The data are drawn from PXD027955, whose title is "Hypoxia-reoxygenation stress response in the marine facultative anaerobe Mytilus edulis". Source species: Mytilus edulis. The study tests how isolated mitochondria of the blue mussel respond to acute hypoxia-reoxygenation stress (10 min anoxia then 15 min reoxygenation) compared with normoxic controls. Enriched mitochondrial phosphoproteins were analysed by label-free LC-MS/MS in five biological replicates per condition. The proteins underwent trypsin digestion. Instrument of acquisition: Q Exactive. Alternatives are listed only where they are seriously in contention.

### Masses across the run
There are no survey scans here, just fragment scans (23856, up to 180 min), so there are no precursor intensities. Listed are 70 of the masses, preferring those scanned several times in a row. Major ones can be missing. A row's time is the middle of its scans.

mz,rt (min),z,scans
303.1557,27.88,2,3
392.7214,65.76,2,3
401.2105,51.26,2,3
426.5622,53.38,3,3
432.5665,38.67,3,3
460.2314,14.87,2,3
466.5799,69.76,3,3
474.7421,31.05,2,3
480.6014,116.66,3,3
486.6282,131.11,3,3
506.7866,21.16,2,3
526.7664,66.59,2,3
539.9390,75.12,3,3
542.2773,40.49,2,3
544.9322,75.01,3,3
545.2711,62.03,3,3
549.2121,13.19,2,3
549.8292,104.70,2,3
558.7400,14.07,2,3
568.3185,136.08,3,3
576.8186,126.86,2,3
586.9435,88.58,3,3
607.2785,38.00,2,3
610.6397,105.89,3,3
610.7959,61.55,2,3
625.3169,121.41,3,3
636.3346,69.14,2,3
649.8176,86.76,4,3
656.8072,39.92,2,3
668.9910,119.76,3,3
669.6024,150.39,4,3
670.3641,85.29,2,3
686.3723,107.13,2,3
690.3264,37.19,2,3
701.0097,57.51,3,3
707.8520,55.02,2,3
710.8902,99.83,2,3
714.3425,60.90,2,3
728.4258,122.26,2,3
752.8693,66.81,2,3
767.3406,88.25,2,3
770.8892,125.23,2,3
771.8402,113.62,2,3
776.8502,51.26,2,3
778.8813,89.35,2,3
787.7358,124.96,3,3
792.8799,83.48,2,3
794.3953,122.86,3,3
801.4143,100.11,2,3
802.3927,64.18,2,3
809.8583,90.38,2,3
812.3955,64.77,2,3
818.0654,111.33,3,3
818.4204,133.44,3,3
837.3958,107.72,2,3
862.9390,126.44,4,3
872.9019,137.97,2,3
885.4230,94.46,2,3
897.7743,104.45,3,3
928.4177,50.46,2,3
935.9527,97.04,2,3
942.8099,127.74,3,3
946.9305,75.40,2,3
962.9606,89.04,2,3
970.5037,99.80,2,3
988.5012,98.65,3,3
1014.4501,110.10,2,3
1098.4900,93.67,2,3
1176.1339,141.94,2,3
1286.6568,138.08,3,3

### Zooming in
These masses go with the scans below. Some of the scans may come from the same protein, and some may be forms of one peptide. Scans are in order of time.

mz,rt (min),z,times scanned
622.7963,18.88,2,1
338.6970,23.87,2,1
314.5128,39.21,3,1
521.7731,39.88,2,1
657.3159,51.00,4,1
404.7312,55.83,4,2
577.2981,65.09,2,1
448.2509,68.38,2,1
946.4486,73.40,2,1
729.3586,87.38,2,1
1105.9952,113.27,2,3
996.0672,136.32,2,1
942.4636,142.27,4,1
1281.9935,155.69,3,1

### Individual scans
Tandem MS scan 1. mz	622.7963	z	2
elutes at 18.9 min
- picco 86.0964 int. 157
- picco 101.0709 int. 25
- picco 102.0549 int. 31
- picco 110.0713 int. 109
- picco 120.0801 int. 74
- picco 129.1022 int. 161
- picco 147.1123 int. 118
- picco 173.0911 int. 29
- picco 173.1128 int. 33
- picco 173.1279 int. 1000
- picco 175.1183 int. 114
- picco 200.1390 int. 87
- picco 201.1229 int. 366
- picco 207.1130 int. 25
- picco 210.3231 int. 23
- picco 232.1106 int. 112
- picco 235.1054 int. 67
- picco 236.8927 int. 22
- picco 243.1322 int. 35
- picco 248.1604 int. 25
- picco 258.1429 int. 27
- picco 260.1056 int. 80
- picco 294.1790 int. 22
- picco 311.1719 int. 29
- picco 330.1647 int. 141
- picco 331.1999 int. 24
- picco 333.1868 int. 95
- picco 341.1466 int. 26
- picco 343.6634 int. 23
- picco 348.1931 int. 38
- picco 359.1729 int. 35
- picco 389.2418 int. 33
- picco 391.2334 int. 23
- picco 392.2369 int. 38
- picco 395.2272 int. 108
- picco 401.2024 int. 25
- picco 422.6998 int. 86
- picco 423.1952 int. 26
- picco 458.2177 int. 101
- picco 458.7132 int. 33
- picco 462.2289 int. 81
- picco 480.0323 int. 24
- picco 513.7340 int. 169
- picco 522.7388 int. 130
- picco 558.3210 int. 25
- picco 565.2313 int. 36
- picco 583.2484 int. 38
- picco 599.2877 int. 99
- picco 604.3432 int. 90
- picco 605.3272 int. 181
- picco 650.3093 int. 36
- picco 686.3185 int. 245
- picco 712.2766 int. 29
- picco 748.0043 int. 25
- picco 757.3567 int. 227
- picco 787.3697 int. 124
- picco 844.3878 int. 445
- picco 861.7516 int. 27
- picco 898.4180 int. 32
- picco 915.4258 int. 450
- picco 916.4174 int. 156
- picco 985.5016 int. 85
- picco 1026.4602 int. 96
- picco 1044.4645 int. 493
Peak assignments: y1 +R (175.1183) | y3 +AS (333.1868) | y4 +E (462.2289) | y5 +H (599.2877) | y6 +S (686.3185) | y6^2 (343.6634) | y7 +A (757.3567) | y8 +S (844.3878) | y8^2 (422.6998) | y9 +A (915.4258) | y9^2 (458.2177) | y10 +E (1044.4645) | y10^2 (522.7388) | b2 +SI (201.1229) | b3 +E (330.1647) | b4 +A (401.2024) | y10-H2O (1026.4602) | y10-H2O^2 (513.7340) | a2 (173.1279) | int. IE (243.1322) | immonium L/I (86.0964) | immonium E (102.0549) | immonium H (110.0713)
Proposed sequence: SIEASASHEASR 99%

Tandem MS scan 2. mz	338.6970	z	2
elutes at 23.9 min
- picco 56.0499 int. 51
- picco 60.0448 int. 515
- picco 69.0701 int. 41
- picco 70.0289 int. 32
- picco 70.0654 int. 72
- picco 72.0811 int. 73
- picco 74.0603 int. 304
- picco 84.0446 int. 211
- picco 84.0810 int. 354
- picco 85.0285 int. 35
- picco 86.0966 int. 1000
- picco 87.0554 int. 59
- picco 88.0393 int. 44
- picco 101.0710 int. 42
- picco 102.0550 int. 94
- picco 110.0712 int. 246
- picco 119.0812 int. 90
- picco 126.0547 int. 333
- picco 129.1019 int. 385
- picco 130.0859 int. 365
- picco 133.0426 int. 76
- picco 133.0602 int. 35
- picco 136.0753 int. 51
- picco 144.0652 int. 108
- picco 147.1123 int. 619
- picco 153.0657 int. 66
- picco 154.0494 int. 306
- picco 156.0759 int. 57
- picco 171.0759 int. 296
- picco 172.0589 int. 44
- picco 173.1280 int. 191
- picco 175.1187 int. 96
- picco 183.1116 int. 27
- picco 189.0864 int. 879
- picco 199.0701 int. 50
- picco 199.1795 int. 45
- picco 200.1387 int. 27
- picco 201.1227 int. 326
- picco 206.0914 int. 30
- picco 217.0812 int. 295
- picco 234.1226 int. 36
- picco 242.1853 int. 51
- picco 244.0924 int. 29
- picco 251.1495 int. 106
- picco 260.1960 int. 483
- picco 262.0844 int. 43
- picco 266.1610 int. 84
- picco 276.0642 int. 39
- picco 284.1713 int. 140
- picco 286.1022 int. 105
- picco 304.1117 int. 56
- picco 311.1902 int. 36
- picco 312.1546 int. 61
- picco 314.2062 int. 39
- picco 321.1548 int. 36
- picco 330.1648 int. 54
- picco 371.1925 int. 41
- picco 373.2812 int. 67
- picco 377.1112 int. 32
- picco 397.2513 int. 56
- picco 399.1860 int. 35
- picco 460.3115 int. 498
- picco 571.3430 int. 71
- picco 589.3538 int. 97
Peak assignments: none made
Proposed sequence: none found

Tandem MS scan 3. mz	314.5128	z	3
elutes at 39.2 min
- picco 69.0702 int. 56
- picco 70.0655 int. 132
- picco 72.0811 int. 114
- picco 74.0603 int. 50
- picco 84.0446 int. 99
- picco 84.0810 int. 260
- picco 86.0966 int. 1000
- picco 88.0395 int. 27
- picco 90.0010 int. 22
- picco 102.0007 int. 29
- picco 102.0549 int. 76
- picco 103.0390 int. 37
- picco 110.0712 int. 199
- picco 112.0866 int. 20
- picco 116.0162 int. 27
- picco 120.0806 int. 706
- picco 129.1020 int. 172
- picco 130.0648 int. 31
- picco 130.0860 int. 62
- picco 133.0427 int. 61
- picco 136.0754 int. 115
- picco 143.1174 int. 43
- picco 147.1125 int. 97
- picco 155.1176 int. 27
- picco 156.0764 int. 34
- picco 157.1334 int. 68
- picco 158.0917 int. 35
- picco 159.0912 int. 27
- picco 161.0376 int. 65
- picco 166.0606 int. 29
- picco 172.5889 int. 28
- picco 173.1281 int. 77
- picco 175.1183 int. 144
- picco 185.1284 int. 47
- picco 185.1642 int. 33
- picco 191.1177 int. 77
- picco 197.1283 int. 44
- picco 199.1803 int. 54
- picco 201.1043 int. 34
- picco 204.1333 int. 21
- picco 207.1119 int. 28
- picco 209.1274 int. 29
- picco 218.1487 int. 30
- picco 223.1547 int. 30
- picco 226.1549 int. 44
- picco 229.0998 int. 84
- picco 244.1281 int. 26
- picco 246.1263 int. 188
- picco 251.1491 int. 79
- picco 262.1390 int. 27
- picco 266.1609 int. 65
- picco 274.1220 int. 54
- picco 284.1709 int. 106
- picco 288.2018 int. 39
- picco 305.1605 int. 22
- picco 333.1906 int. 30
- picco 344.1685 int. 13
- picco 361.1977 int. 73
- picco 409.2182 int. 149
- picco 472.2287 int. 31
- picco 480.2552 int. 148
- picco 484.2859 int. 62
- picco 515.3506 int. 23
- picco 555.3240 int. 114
Peak assignments: y1 +K (147.1125) | y1^2 (74.0603) | y2 +H (284.1709) | y4 +SL (484.2859) | y5 +A (555.3240) | b2 +C[+57.0215]I (274.1220) | y1-H2O (129.1020) | y1-NH3 (130.0860) | y2-H2O (266.1609) | a1 (133.0427) | a2 (246.1263) | int. ASLH (409.2182) | immonium K-NH3 (84.0810) | immonium L/I (86.0966) | immonium H (110.0712)
Proposed sequence: C[+57.0215]IIASLHK 98%

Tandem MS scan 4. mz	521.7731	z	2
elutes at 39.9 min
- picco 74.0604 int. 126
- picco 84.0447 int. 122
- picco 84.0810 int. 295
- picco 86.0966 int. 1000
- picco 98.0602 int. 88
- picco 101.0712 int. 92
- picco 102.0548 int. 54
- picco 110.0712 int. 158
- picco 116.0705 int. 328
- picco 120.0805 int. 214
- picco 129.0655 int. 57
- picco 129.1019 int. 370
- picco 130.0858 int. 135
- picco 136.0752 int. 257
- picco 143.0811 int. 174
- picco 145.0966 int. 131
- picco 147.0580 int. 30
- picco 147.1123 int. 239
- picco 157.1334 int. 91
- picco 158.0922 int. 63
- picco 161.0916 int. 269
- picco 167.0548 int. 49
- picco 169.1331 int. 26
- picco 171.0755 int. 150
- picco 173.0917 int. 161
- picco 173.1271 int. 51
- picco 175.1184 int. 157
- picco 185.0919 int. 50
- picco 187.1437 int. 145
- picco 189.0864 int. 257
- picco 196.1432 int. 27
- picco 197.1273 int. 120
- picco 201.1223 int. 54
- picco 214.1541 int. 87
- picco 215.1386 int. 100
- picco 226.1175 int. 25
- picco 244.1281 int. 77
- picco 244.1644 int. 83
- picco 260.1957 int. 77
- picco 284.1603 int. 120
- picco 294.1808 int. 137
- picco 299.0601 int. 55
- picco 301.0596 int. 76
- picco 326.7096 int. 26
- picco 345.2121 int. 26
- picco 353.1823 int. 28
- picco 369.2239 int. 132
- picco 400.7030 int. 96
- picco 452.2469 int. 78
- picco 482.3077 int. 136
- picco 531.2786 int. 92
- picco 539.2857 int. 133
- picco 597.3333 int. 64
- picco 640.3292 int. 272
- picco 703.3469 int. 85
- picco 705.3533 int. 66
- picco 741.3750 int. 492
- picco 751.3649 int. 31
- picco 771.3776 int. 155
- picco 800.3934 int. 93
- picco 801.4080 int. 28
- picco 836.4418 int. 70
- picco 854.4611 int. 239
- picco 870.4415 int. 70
Peak assignments: none made
Proposed sequence: no confident match

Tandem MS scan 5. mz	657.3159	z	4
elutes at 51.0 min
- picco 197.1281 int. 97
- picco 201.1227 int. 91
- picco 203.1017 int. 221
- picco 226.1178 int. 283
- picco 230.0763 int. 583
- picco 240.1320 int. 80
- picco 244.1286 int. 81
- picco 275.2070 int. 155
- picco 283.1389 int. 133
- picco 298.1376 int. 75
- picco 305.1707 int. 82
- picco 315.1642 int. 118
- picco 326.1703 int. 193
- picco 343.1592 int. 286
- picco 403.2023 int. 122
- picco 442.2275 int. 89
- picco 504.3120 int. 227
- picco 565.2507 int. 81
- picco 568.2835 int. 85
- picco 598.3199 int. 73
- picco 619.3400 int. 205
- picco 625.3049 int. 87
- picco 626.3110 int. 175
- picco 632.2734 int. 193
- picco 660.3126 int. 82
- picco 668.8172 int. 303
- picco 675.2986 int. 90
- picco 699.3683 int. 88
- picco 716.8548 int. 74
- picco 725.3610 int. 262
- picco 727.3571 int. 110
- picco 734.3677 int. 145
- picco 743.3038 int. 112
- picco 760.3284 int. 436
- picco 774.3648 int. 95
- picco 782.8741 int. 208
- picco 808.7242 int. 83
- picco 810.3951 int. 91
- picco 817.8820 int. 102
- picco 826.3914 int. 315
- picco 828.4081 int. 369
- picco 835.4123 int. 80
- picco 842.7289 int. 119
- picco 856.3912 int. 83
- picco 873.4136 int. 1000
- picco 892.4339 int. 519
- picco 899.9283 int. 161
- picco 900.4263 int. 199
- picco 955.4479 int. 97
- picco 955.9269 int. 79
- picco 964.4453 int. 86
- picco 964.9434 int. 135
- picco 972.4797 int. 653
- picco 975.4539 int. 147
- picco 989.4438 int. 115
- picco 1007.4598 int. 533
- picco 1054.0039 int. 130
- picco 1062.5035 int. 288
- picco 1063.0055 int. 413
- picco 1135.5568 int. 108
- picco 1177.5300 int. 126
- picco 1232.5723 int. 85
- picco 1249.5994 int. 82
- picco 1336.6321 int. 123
Peak assignments: none made
Proposed sequence: no reliable match

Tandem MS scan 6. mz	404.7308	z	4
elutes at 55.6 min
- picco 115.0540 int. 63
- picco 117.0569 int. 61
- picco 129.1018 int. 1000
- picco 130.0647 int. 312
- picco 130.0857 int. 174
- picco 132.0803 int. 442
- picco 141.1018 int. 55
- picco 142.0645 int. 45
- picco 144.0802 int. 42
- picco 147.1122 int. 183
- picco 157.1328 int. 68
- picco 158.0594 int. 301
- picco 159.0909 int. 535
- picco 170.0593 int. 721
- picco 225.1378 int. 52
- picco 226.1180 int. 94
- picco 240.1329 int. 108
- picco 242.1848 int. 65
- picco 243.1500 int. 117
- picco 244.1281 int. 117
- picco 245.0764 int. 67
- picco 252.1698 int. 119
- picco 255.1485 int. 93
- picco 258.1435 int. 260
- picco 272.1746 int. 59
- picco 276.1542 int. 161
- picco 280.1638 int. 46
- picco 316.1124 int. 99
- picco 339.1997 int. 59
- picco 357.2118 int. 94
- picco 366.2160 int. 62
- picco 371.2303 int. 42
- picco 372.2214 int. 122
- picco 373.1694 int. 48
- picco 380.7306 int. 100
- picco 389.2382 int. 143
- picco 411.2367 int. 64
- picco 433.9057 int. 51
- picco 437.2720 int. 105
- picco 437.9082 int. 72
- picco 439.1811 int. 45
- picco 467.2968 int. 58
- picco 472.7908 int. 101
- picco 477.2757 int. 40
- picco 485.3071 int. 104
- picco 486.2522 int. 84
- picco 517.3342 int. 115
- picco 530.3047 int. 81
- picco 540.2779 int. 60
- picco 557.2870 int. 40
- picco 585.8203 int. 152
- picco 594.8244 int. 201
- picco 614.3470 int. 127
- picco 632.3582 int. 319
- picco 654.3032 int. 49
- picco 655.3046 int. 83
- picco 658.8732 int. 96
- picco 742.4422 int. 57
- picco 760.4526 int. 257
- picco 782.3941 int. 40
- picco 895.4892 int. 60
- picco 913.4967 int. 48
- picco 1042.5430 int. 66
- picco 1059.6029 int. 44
Peak assignments: none made
Proposed sequence: unassigned

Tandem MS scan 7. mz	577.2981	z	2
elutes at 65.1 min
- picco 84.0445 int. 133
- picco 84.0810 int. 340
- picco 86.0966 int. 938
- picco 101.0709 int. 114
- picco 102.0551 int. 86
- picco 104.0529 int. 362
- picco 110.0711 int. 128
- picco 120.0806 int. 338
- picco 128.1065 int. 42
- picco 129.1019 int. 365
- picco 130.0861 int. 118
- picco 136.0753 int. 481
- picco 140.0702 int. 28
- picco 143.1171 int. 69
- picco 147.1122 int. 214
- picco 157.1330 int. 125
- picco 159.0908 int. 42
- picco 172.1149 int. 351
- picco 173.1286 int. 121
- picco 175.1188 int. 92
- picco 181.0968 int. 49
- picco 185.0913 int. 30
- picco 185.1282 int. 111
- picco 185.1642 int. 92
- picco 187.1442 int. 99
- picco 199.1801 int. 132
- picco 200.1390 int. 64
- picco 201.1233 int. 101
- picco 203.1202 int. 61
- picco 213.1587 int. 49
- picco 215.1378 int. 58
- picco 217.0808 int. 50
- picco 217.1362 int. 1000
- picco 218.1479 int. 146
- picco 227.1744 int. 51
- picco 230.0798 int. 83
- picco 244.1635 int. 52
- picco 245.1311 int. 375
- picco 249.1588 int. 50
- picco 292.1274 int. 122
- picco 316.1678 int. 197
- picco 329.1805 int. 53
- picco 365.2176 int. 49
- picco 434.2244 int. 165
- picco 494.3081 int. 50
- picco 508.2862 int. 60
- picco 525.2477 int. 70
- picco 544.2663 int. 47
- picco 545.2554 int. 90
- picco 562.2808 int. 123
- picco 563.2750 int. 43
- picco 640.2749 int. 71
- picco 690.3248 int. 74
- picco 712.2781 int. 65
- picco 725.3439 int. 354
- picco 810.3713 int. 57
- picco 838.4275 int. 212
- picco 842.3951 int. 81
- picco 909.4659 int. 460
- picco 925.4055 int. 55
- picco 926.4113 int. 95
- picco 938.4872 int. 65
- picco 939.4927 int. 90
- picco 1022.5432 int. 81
Peak assignments: y1 +K (147.1122) | y2 +A (218.1479) | y4 +SE (434.2244) | y5 +Q (562.2808) | y6 +Y (725.3439) | y7 +L (838.4275) | y8 +A (909.4659) | y9 +L (1022.5432) | b2 +ML (245.1311) | b3 +A (316.1678) | y1-H2O (129.1019) | y1-NH3 (130.0861) | y2-H2O (200.1390) | y2-NH3 (201.1233) | y3-H2O (329.1805) | y5-H2O (544.2663) | y5-NH3 (545.2554) | a2 (217.1362) | int. LA-CO (157.1330) | int. LA (185.1282) | int. SE (217.0808) | int. YQ (292.1274) | immonium E-H2O (84.0445) | immonium K-NH3 (84.0810) | immonium L/I (86.0966) | immonium Q (101.0709) | immonium E (102.0551) | immonium M (104.0529) | immonium Y (136.0753)
Proposed sequence: MLALYQSEAK 99%

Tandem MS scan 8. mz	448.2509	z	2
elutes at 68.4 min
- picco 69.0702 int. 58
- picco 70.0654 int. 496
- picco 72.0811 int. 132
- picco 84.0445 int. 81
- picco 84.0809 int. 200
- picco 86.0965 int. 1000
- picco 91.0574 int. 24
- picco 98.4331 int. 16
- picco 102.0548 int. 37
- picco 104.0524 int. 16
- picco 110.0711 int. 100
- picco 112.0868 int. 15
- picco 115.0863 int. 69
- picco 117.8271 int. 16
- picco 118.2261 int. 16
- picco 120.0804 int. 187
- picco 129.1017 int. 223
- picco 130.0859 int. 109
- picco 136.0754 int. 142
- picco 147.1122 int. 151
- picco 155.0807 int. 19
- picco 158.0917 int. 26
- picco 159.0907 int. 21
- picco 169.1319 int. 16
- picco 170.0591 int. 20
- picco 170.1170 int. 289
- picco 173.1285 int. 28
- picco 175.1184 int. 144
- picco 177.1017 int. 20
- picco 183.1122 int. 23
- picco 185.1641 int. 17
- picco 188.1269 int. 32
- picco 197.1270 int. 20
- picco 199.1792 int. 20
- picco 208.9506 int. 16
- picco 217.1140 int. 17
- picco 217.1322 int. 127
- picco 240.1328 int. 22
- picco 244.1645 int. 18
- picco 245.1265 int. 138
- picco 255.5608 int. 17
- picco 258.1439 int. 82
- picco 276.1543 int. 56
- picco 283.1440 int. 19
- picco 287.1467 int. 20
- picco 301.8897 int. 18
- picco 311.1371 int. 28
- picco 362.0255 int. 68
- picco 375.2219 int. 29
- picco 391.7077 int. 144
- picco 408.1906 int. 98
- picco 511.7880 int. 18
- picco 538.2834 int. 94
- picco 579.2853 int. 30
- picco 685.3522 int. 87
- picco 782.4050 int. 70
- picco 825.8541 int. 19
Peak assignments: y1 +K (147.1122) | y2 +E (276.1543) | y3 +V (375.2219) | y4 +Y (538.2834) | y5 +F (685.3522) | y6 +P (782.4050) | y6^2 (391.7077) | y1-H2O (129.1017) | y1-NH3 (130.0859) | y2-H2O (258.1439) | int. PF-CO (217.1322) | int. PF (245.1265) | int. FY-CO (283.1440) | int. FY (311.1371) | int. PFY (408.1906) | immonium P (70.0654) | immonium V (72.0811) | immonium E-H2O (84.0445) | immonium K-NH3 (84.0809) | immonium L/I (86.0965) | immonium E (102.0548) | immonium F (120.0804) | immonium Y (136.0754)
Proposed sequence: IPFYVEK 99%

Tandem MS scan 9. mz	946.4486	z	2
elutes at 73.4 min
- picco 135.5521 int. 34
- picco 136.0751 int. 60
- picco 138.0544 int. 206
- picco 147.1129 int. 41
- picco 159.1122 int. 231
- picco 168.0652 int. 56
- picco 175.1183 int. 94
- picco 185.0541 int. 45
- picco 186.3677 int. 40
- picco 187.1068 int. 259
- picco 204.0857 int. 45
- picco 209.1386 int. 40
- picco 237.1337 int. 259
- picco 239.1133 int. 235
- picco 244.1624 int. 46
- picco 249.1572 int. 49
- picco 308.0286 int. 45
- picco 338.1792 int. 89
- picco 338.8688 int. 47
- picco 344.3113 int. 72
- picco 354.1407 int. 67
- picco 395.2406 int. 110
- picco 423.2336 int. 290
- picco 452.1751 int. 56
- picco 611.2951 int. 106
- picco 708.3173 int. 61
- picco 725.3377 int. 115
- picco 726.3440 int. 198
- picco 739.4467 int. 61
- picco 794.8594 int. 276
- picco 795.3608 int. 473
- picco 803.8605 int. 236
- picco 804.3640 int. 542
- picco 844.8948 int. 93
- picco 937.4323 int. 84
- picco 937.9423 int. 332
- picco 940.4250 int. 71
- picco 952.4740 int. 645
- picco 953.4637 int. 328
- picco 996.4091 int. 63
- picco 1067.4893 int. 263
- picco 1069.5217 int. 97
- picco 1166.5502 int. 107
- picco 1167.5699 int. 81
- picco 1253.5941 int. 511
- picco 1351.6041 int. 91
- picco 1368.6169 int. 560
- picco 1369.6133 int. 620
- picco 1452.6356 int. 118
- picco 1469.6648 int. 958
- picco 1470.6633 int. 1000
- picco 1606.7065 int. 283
Peak assignments: y1 +R (175.1183) | y2 +Y (338.1792) | y4 +C[+57.0215]L (611.2951) | y5 +N (725.3377) | y7 +NI (952.4740) | y8 +D (1067.4893) | y9 +V (1166.5502) | y10 +S (1253.5941) | y11 +D (1368.6169) | y12 +T (1469.6648) | y13 +H (1606.7065) | y13^2 (803.8605) | b2 +SV (187.1068) | b4 +VH (423.2336) | b7 +TDS (726.3440) | b9 +VD (940.4250) | b11 +NI (1167.5699) | y11-NH3 (1351.6041) | y12-NH3 (1452.6356) | y13-H2O^2 (794.8594) | y13-NH3^2 (795.3608) | y14-NH3^2 (844.8948) | b7-H2O (708.3173) | a2 (159.1122) | a4 (395.2406) | parent-H2O^2 (937.4323) | parent-NH3^2 (937.9423) | int. VH-CO (209.1386) | int. VH (237.1337) | int. HT (239.1133) | int. HTD (354.1407) | immonium Y (136.0751) | y11 iso1 (1369.6133) | y12 iso1 (1470.6633)
Proposed sequence: SVVHTDSVDNINC[+57.0215]LYR 99%

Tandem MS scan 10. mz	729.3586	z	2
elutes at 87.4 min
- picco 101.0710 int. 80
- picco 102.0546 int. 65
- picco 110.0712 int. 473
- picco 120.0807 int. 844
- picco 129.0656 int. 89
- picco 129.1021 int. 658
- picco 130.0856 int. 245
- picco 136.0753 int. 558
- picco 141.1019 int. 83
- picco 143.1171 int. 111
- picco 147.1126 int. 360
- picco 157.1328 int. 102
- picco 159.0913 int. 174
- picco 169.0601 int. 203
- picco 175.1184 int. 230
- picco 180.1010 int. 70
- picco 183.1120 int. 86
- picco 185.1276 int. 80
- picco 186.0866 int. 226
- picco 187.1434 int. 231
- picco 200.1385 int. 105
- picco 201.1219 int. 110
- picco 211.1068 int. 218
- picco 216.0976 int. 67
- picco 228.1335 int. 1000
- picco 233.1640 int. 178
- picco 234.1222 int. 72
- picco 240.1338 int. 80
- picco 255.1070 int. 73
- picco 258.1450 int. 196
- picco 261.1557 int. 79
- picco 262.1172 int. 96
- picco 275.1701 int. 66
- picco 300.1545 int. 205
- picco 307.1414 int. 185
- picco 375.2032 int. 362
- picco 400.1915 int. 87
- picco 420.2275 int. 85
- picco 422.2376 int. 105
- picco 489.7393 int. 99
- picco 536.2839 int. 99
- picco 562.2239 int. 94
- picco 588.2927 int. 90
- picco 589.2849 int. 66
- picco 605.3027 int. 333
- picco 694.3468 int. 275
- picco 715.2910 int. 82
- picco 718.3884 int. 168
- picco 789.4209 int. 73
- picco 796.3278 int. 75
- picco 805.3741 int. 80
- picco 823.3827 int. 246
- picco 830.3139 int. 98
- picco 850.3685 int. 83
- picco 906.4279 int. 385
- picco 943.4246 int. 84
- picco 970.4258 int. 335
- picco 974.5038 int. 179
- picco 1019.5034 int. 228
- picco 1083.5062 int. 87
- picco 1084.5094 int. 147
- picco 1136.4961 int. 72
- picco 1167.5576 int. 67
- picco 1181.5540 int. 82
Peak assignments: y1 +K (147.1126) | y2 +Q (275.1701) | y3 +F (422.2376) | y4 +N (536.2839) | y6 +GT (694.3468) | y7 +E (823.3827) | y8 +M[+15.9949] (970.4258) | y9 +L (1083.5062) | b2 +IN (228.1335) | b3 +F (375.2032) | y1-H2O (129.1021) | y1-NH3 (130.0856) | y2-NH3 (258.1450) | y7-H2O (805.3741) | y8-CH4SO (906.4279) | b2-NH3 (211.1068) | a2 (200.1385) | immonium Q (101.0710) | immonium E (102.0546) | immonium F (120.0807)
Proposed sequence: INFLM[+15.9949]EGTNFQK 99%

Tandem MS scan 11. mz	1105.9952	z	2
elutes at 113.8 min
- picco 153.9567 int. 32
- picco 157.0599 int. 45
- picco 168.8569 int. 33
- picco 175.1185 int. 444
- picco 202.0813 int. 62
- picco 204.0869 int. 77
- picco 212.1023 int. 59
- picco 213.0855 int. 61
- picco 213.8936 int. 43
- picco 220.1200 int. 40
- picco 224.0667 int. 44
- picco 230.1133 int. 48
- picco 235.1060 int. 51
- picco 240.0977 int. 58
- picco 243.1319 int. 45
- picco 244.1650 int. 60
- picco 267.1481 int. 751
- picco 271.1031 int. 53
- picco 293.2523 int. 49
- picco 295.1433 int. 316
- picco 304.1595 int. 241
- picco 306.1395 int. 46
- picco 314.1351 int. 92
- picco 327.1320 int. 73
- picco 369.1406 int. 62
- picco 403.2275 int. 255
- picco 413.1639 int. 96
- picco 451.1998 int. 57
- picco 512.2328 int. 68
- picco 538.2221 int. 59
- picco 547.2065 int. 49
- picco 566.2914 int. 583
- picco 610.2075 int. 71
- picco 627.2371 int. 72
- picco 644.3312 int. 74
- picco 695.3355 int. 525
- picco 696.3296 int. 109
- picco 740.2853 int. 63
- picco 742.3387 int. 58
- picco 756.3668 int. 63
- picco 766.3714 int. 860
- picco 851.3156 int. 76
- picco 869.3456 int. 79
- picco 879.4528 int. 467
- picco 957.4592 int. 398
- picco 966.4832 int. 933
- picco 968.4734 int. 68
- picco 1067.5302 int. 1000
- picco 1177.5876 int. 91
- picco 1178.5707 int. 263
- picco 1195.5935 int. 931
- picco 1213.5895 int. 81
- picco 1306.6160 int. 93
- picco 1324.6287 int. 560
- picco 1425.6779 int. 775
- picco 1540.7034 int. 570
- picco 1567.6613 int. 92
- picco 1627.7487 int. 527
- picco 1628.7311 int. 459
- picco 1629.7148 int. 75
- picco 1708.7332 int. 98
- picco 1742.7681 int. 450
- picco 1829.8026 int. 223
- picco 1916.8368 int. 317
Peak assignments: none made
Proposed sequence: no confident match
Part of the spectrum fits: FFSSNSDTEQTSLAEYVER/2 at m/z 1105.50, with y1 (175.1185) | b2 (295.1433) | y2 (304.1595) | y3 (403.2275) | y4 (566.2914) | y5 (695.3355) | y6 (766.3714) | y7 (879.4528) | y8 (966.4832) | y9 (1067.5302) | y10 (1195.5935) | y12 (1425.6779) | y13 (1540.7034) | y14 (1627.7487)

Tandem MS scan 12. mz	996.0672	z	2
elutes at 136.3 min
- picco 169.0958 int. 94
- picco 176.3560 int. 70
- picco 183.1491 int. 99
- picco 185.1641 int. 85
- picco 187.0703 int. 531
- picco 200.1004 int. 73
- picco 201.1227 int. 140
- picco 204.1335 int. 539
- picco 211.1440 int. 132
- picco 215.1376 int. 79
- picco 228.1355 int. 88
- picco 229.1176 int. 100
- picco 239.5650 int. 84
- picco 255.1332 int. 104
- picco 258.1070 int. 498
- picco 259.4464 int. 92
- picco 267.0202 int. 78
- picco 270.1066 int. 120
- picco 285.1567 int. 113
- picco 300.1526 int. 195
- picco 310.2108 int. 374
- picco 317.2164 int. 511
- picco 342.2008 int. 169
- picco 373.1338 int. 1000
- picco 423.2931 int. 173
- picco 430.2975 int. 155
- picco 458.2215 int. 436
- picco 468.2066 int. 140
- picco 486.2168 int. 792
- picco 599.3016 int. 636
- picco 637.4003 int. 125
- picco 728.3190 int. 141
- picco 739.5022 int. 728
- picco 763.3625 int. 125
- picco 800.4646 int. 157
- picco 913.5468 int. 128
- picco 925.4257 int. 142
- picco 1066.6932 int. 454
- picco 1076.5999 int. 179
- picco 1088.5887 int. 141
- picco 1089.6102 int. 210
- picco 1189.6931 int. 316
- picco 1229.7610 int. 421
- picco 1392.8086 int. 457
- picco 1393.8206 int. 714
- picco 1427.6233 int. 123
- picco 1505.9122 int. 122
Peak assignments: y2 +GK (204.1335) | y3 +I (317.2164) | y4 +I (430.2975) | y7 +PLV (739.5022) | y10 +AQK (1066.6932) | y11 +Y (1229.7610) | y12 +Y (1392.8086) | y13 +L (1505.9122) | b2 +DA (187.0703) | b3 +A (258.1070) | b4 +D (373.1338) | b5 +L (486.2168) | b6 +L (599.3016) | b8 +YY (925.4257) | b5-H2O (468.2066) | a5 (458.2215) | int. PL-CO (183.1491) | int. AQ (200.1004) | int. DL-CO (201.1227) | int. PL (211.1440) | int. DL (229.1176) | int. ADL (300.1526) | int. PLV (310.2108) | int. DLL (342.2008) | int. PLVI (423.2931) | y12 iso1 (1393.8206)
Proposed sequence: DAADLLYYAQKPLVIIGK 99%

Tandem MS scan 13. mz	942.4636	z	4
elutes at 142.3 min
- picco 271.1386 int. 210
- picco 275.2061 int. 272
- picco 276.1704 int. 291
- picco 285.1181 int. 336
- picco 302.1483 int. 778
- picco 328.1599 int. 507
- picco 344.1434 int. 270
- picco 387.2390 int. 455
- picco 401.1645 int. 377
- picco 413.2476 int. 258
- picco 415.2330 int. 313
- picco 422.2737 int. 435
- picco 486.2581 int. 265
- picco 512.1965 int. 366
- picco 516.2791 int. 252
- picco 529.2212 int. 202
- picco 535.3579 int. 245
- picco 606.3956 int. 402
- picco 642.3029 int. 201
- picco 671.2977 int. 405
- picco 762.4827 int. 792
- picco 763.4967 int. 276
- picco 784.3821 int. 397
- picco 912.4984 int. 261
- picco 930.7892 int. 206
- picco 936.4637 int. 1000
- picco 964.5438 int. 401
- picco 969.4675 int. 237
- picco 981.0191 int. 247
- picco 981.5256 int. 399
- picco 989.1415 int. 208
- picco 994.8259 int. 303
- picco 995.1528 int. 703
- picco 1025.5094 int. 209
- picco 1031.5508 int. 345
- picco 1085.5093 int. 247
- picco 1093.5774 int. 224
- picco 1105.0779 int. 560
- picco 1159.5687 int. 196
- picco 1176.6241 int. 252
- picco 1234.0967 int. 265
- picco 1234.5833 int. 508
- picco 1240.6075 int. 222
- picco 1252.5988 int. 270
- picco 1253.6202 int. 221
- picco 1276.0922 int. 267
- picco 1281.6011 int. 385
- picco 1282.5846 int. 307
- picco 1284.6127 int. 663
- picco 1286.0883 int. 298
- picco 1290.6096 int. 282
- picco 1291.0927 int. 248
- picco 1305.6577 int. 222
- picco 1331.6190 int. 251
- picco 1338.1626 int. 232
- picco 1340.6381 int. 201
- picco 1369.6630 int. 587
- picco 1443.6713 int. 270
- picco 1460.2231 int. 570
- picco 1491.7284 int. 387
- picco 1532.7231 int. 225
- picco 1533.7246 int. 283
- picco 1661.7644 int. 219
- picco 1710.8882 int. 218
Peak assignments: none made
Proposed sequence: not identified
Part of the spectrum fits: AAQGIDDIPFGITSNTDIFKEYEM[+15.9949]ESDGVALFKK/4 at m/z 942.21, with b3 (271.1386) | y2 (275.2061) | b4 (328.1599) | y3 (422.2737) | y4 (535.3579) | y5 (606.3956) | b7 (671.2977) | y7 (762.4827) | b8 (784.3821) | y9 (964.5438) | y12 (1369.6630) | y13 (1532.7231) | y14 (1661.7644)

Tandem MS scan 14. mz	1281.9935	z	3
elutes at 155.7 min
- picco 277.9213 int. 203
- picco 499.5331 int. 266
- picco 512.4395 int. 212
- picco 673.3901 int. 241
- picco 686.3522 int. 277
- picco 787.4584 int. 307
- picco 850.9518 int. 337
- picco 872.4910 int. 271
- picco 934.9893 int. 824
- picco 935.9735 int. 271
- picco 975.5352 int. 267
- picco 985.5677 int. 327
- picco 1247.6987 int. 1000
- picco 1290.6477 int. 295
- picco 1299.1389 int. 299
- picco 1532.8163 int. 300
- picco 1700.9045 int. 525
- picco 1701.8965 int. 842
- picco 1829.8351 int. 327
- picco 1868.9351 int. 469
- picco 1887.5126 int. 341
Peak assignments: none made
Proposed sequence: unknown

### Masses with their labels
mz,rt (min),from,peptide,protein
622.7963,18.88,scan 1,SIEASASHEASR,Major vault protein (A0A8S3QQT6)
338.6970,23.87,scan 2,no label,-
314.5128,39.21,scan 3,C[+57.0215]IIASLHK,"3'(2'),5'-bisphosphate nucleotidase 1 (A0A8S3TD23)"
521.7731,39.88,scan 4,no label,-
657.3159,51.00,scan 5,no label,-
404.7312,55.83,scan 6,no label,-
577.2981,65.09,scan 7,MLALYQSEAK,"Succinate dehydrogenase [ubiquinone] iron-sulfur subunit, mitochondrial (A0A8S3QA39)"
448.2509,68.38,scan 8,IPFYVEK,2-hydroxyacyl-CoA lyase 1 (A0A8S3S7V4)
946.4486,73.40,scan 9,SVVHTDSVDNINC[+57.0215]LYR,KDM8 (A0A8S3QSZ6)
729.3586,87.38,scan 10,INFLM[+15.9949]EGTNFQK,ELMO1 (A0A8S3R6S7)
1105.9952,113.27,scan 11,no label,-
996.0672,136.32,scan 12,DAADLLYYAQKPLVIIGK,2-hydroxyacyl-CoA lyase 1 (A0A8S3S7V4)
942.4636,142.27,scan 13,no label,-
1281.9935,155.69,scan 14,no label,-

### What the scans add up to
- Scans 8 and 12: 2 peptides of 2-hydroxyacyl-CoA lyase 1 (MEDL_29154, A0A8S3S7V4). These scans cover residues 141-147 and 199-216 of its 573 residues.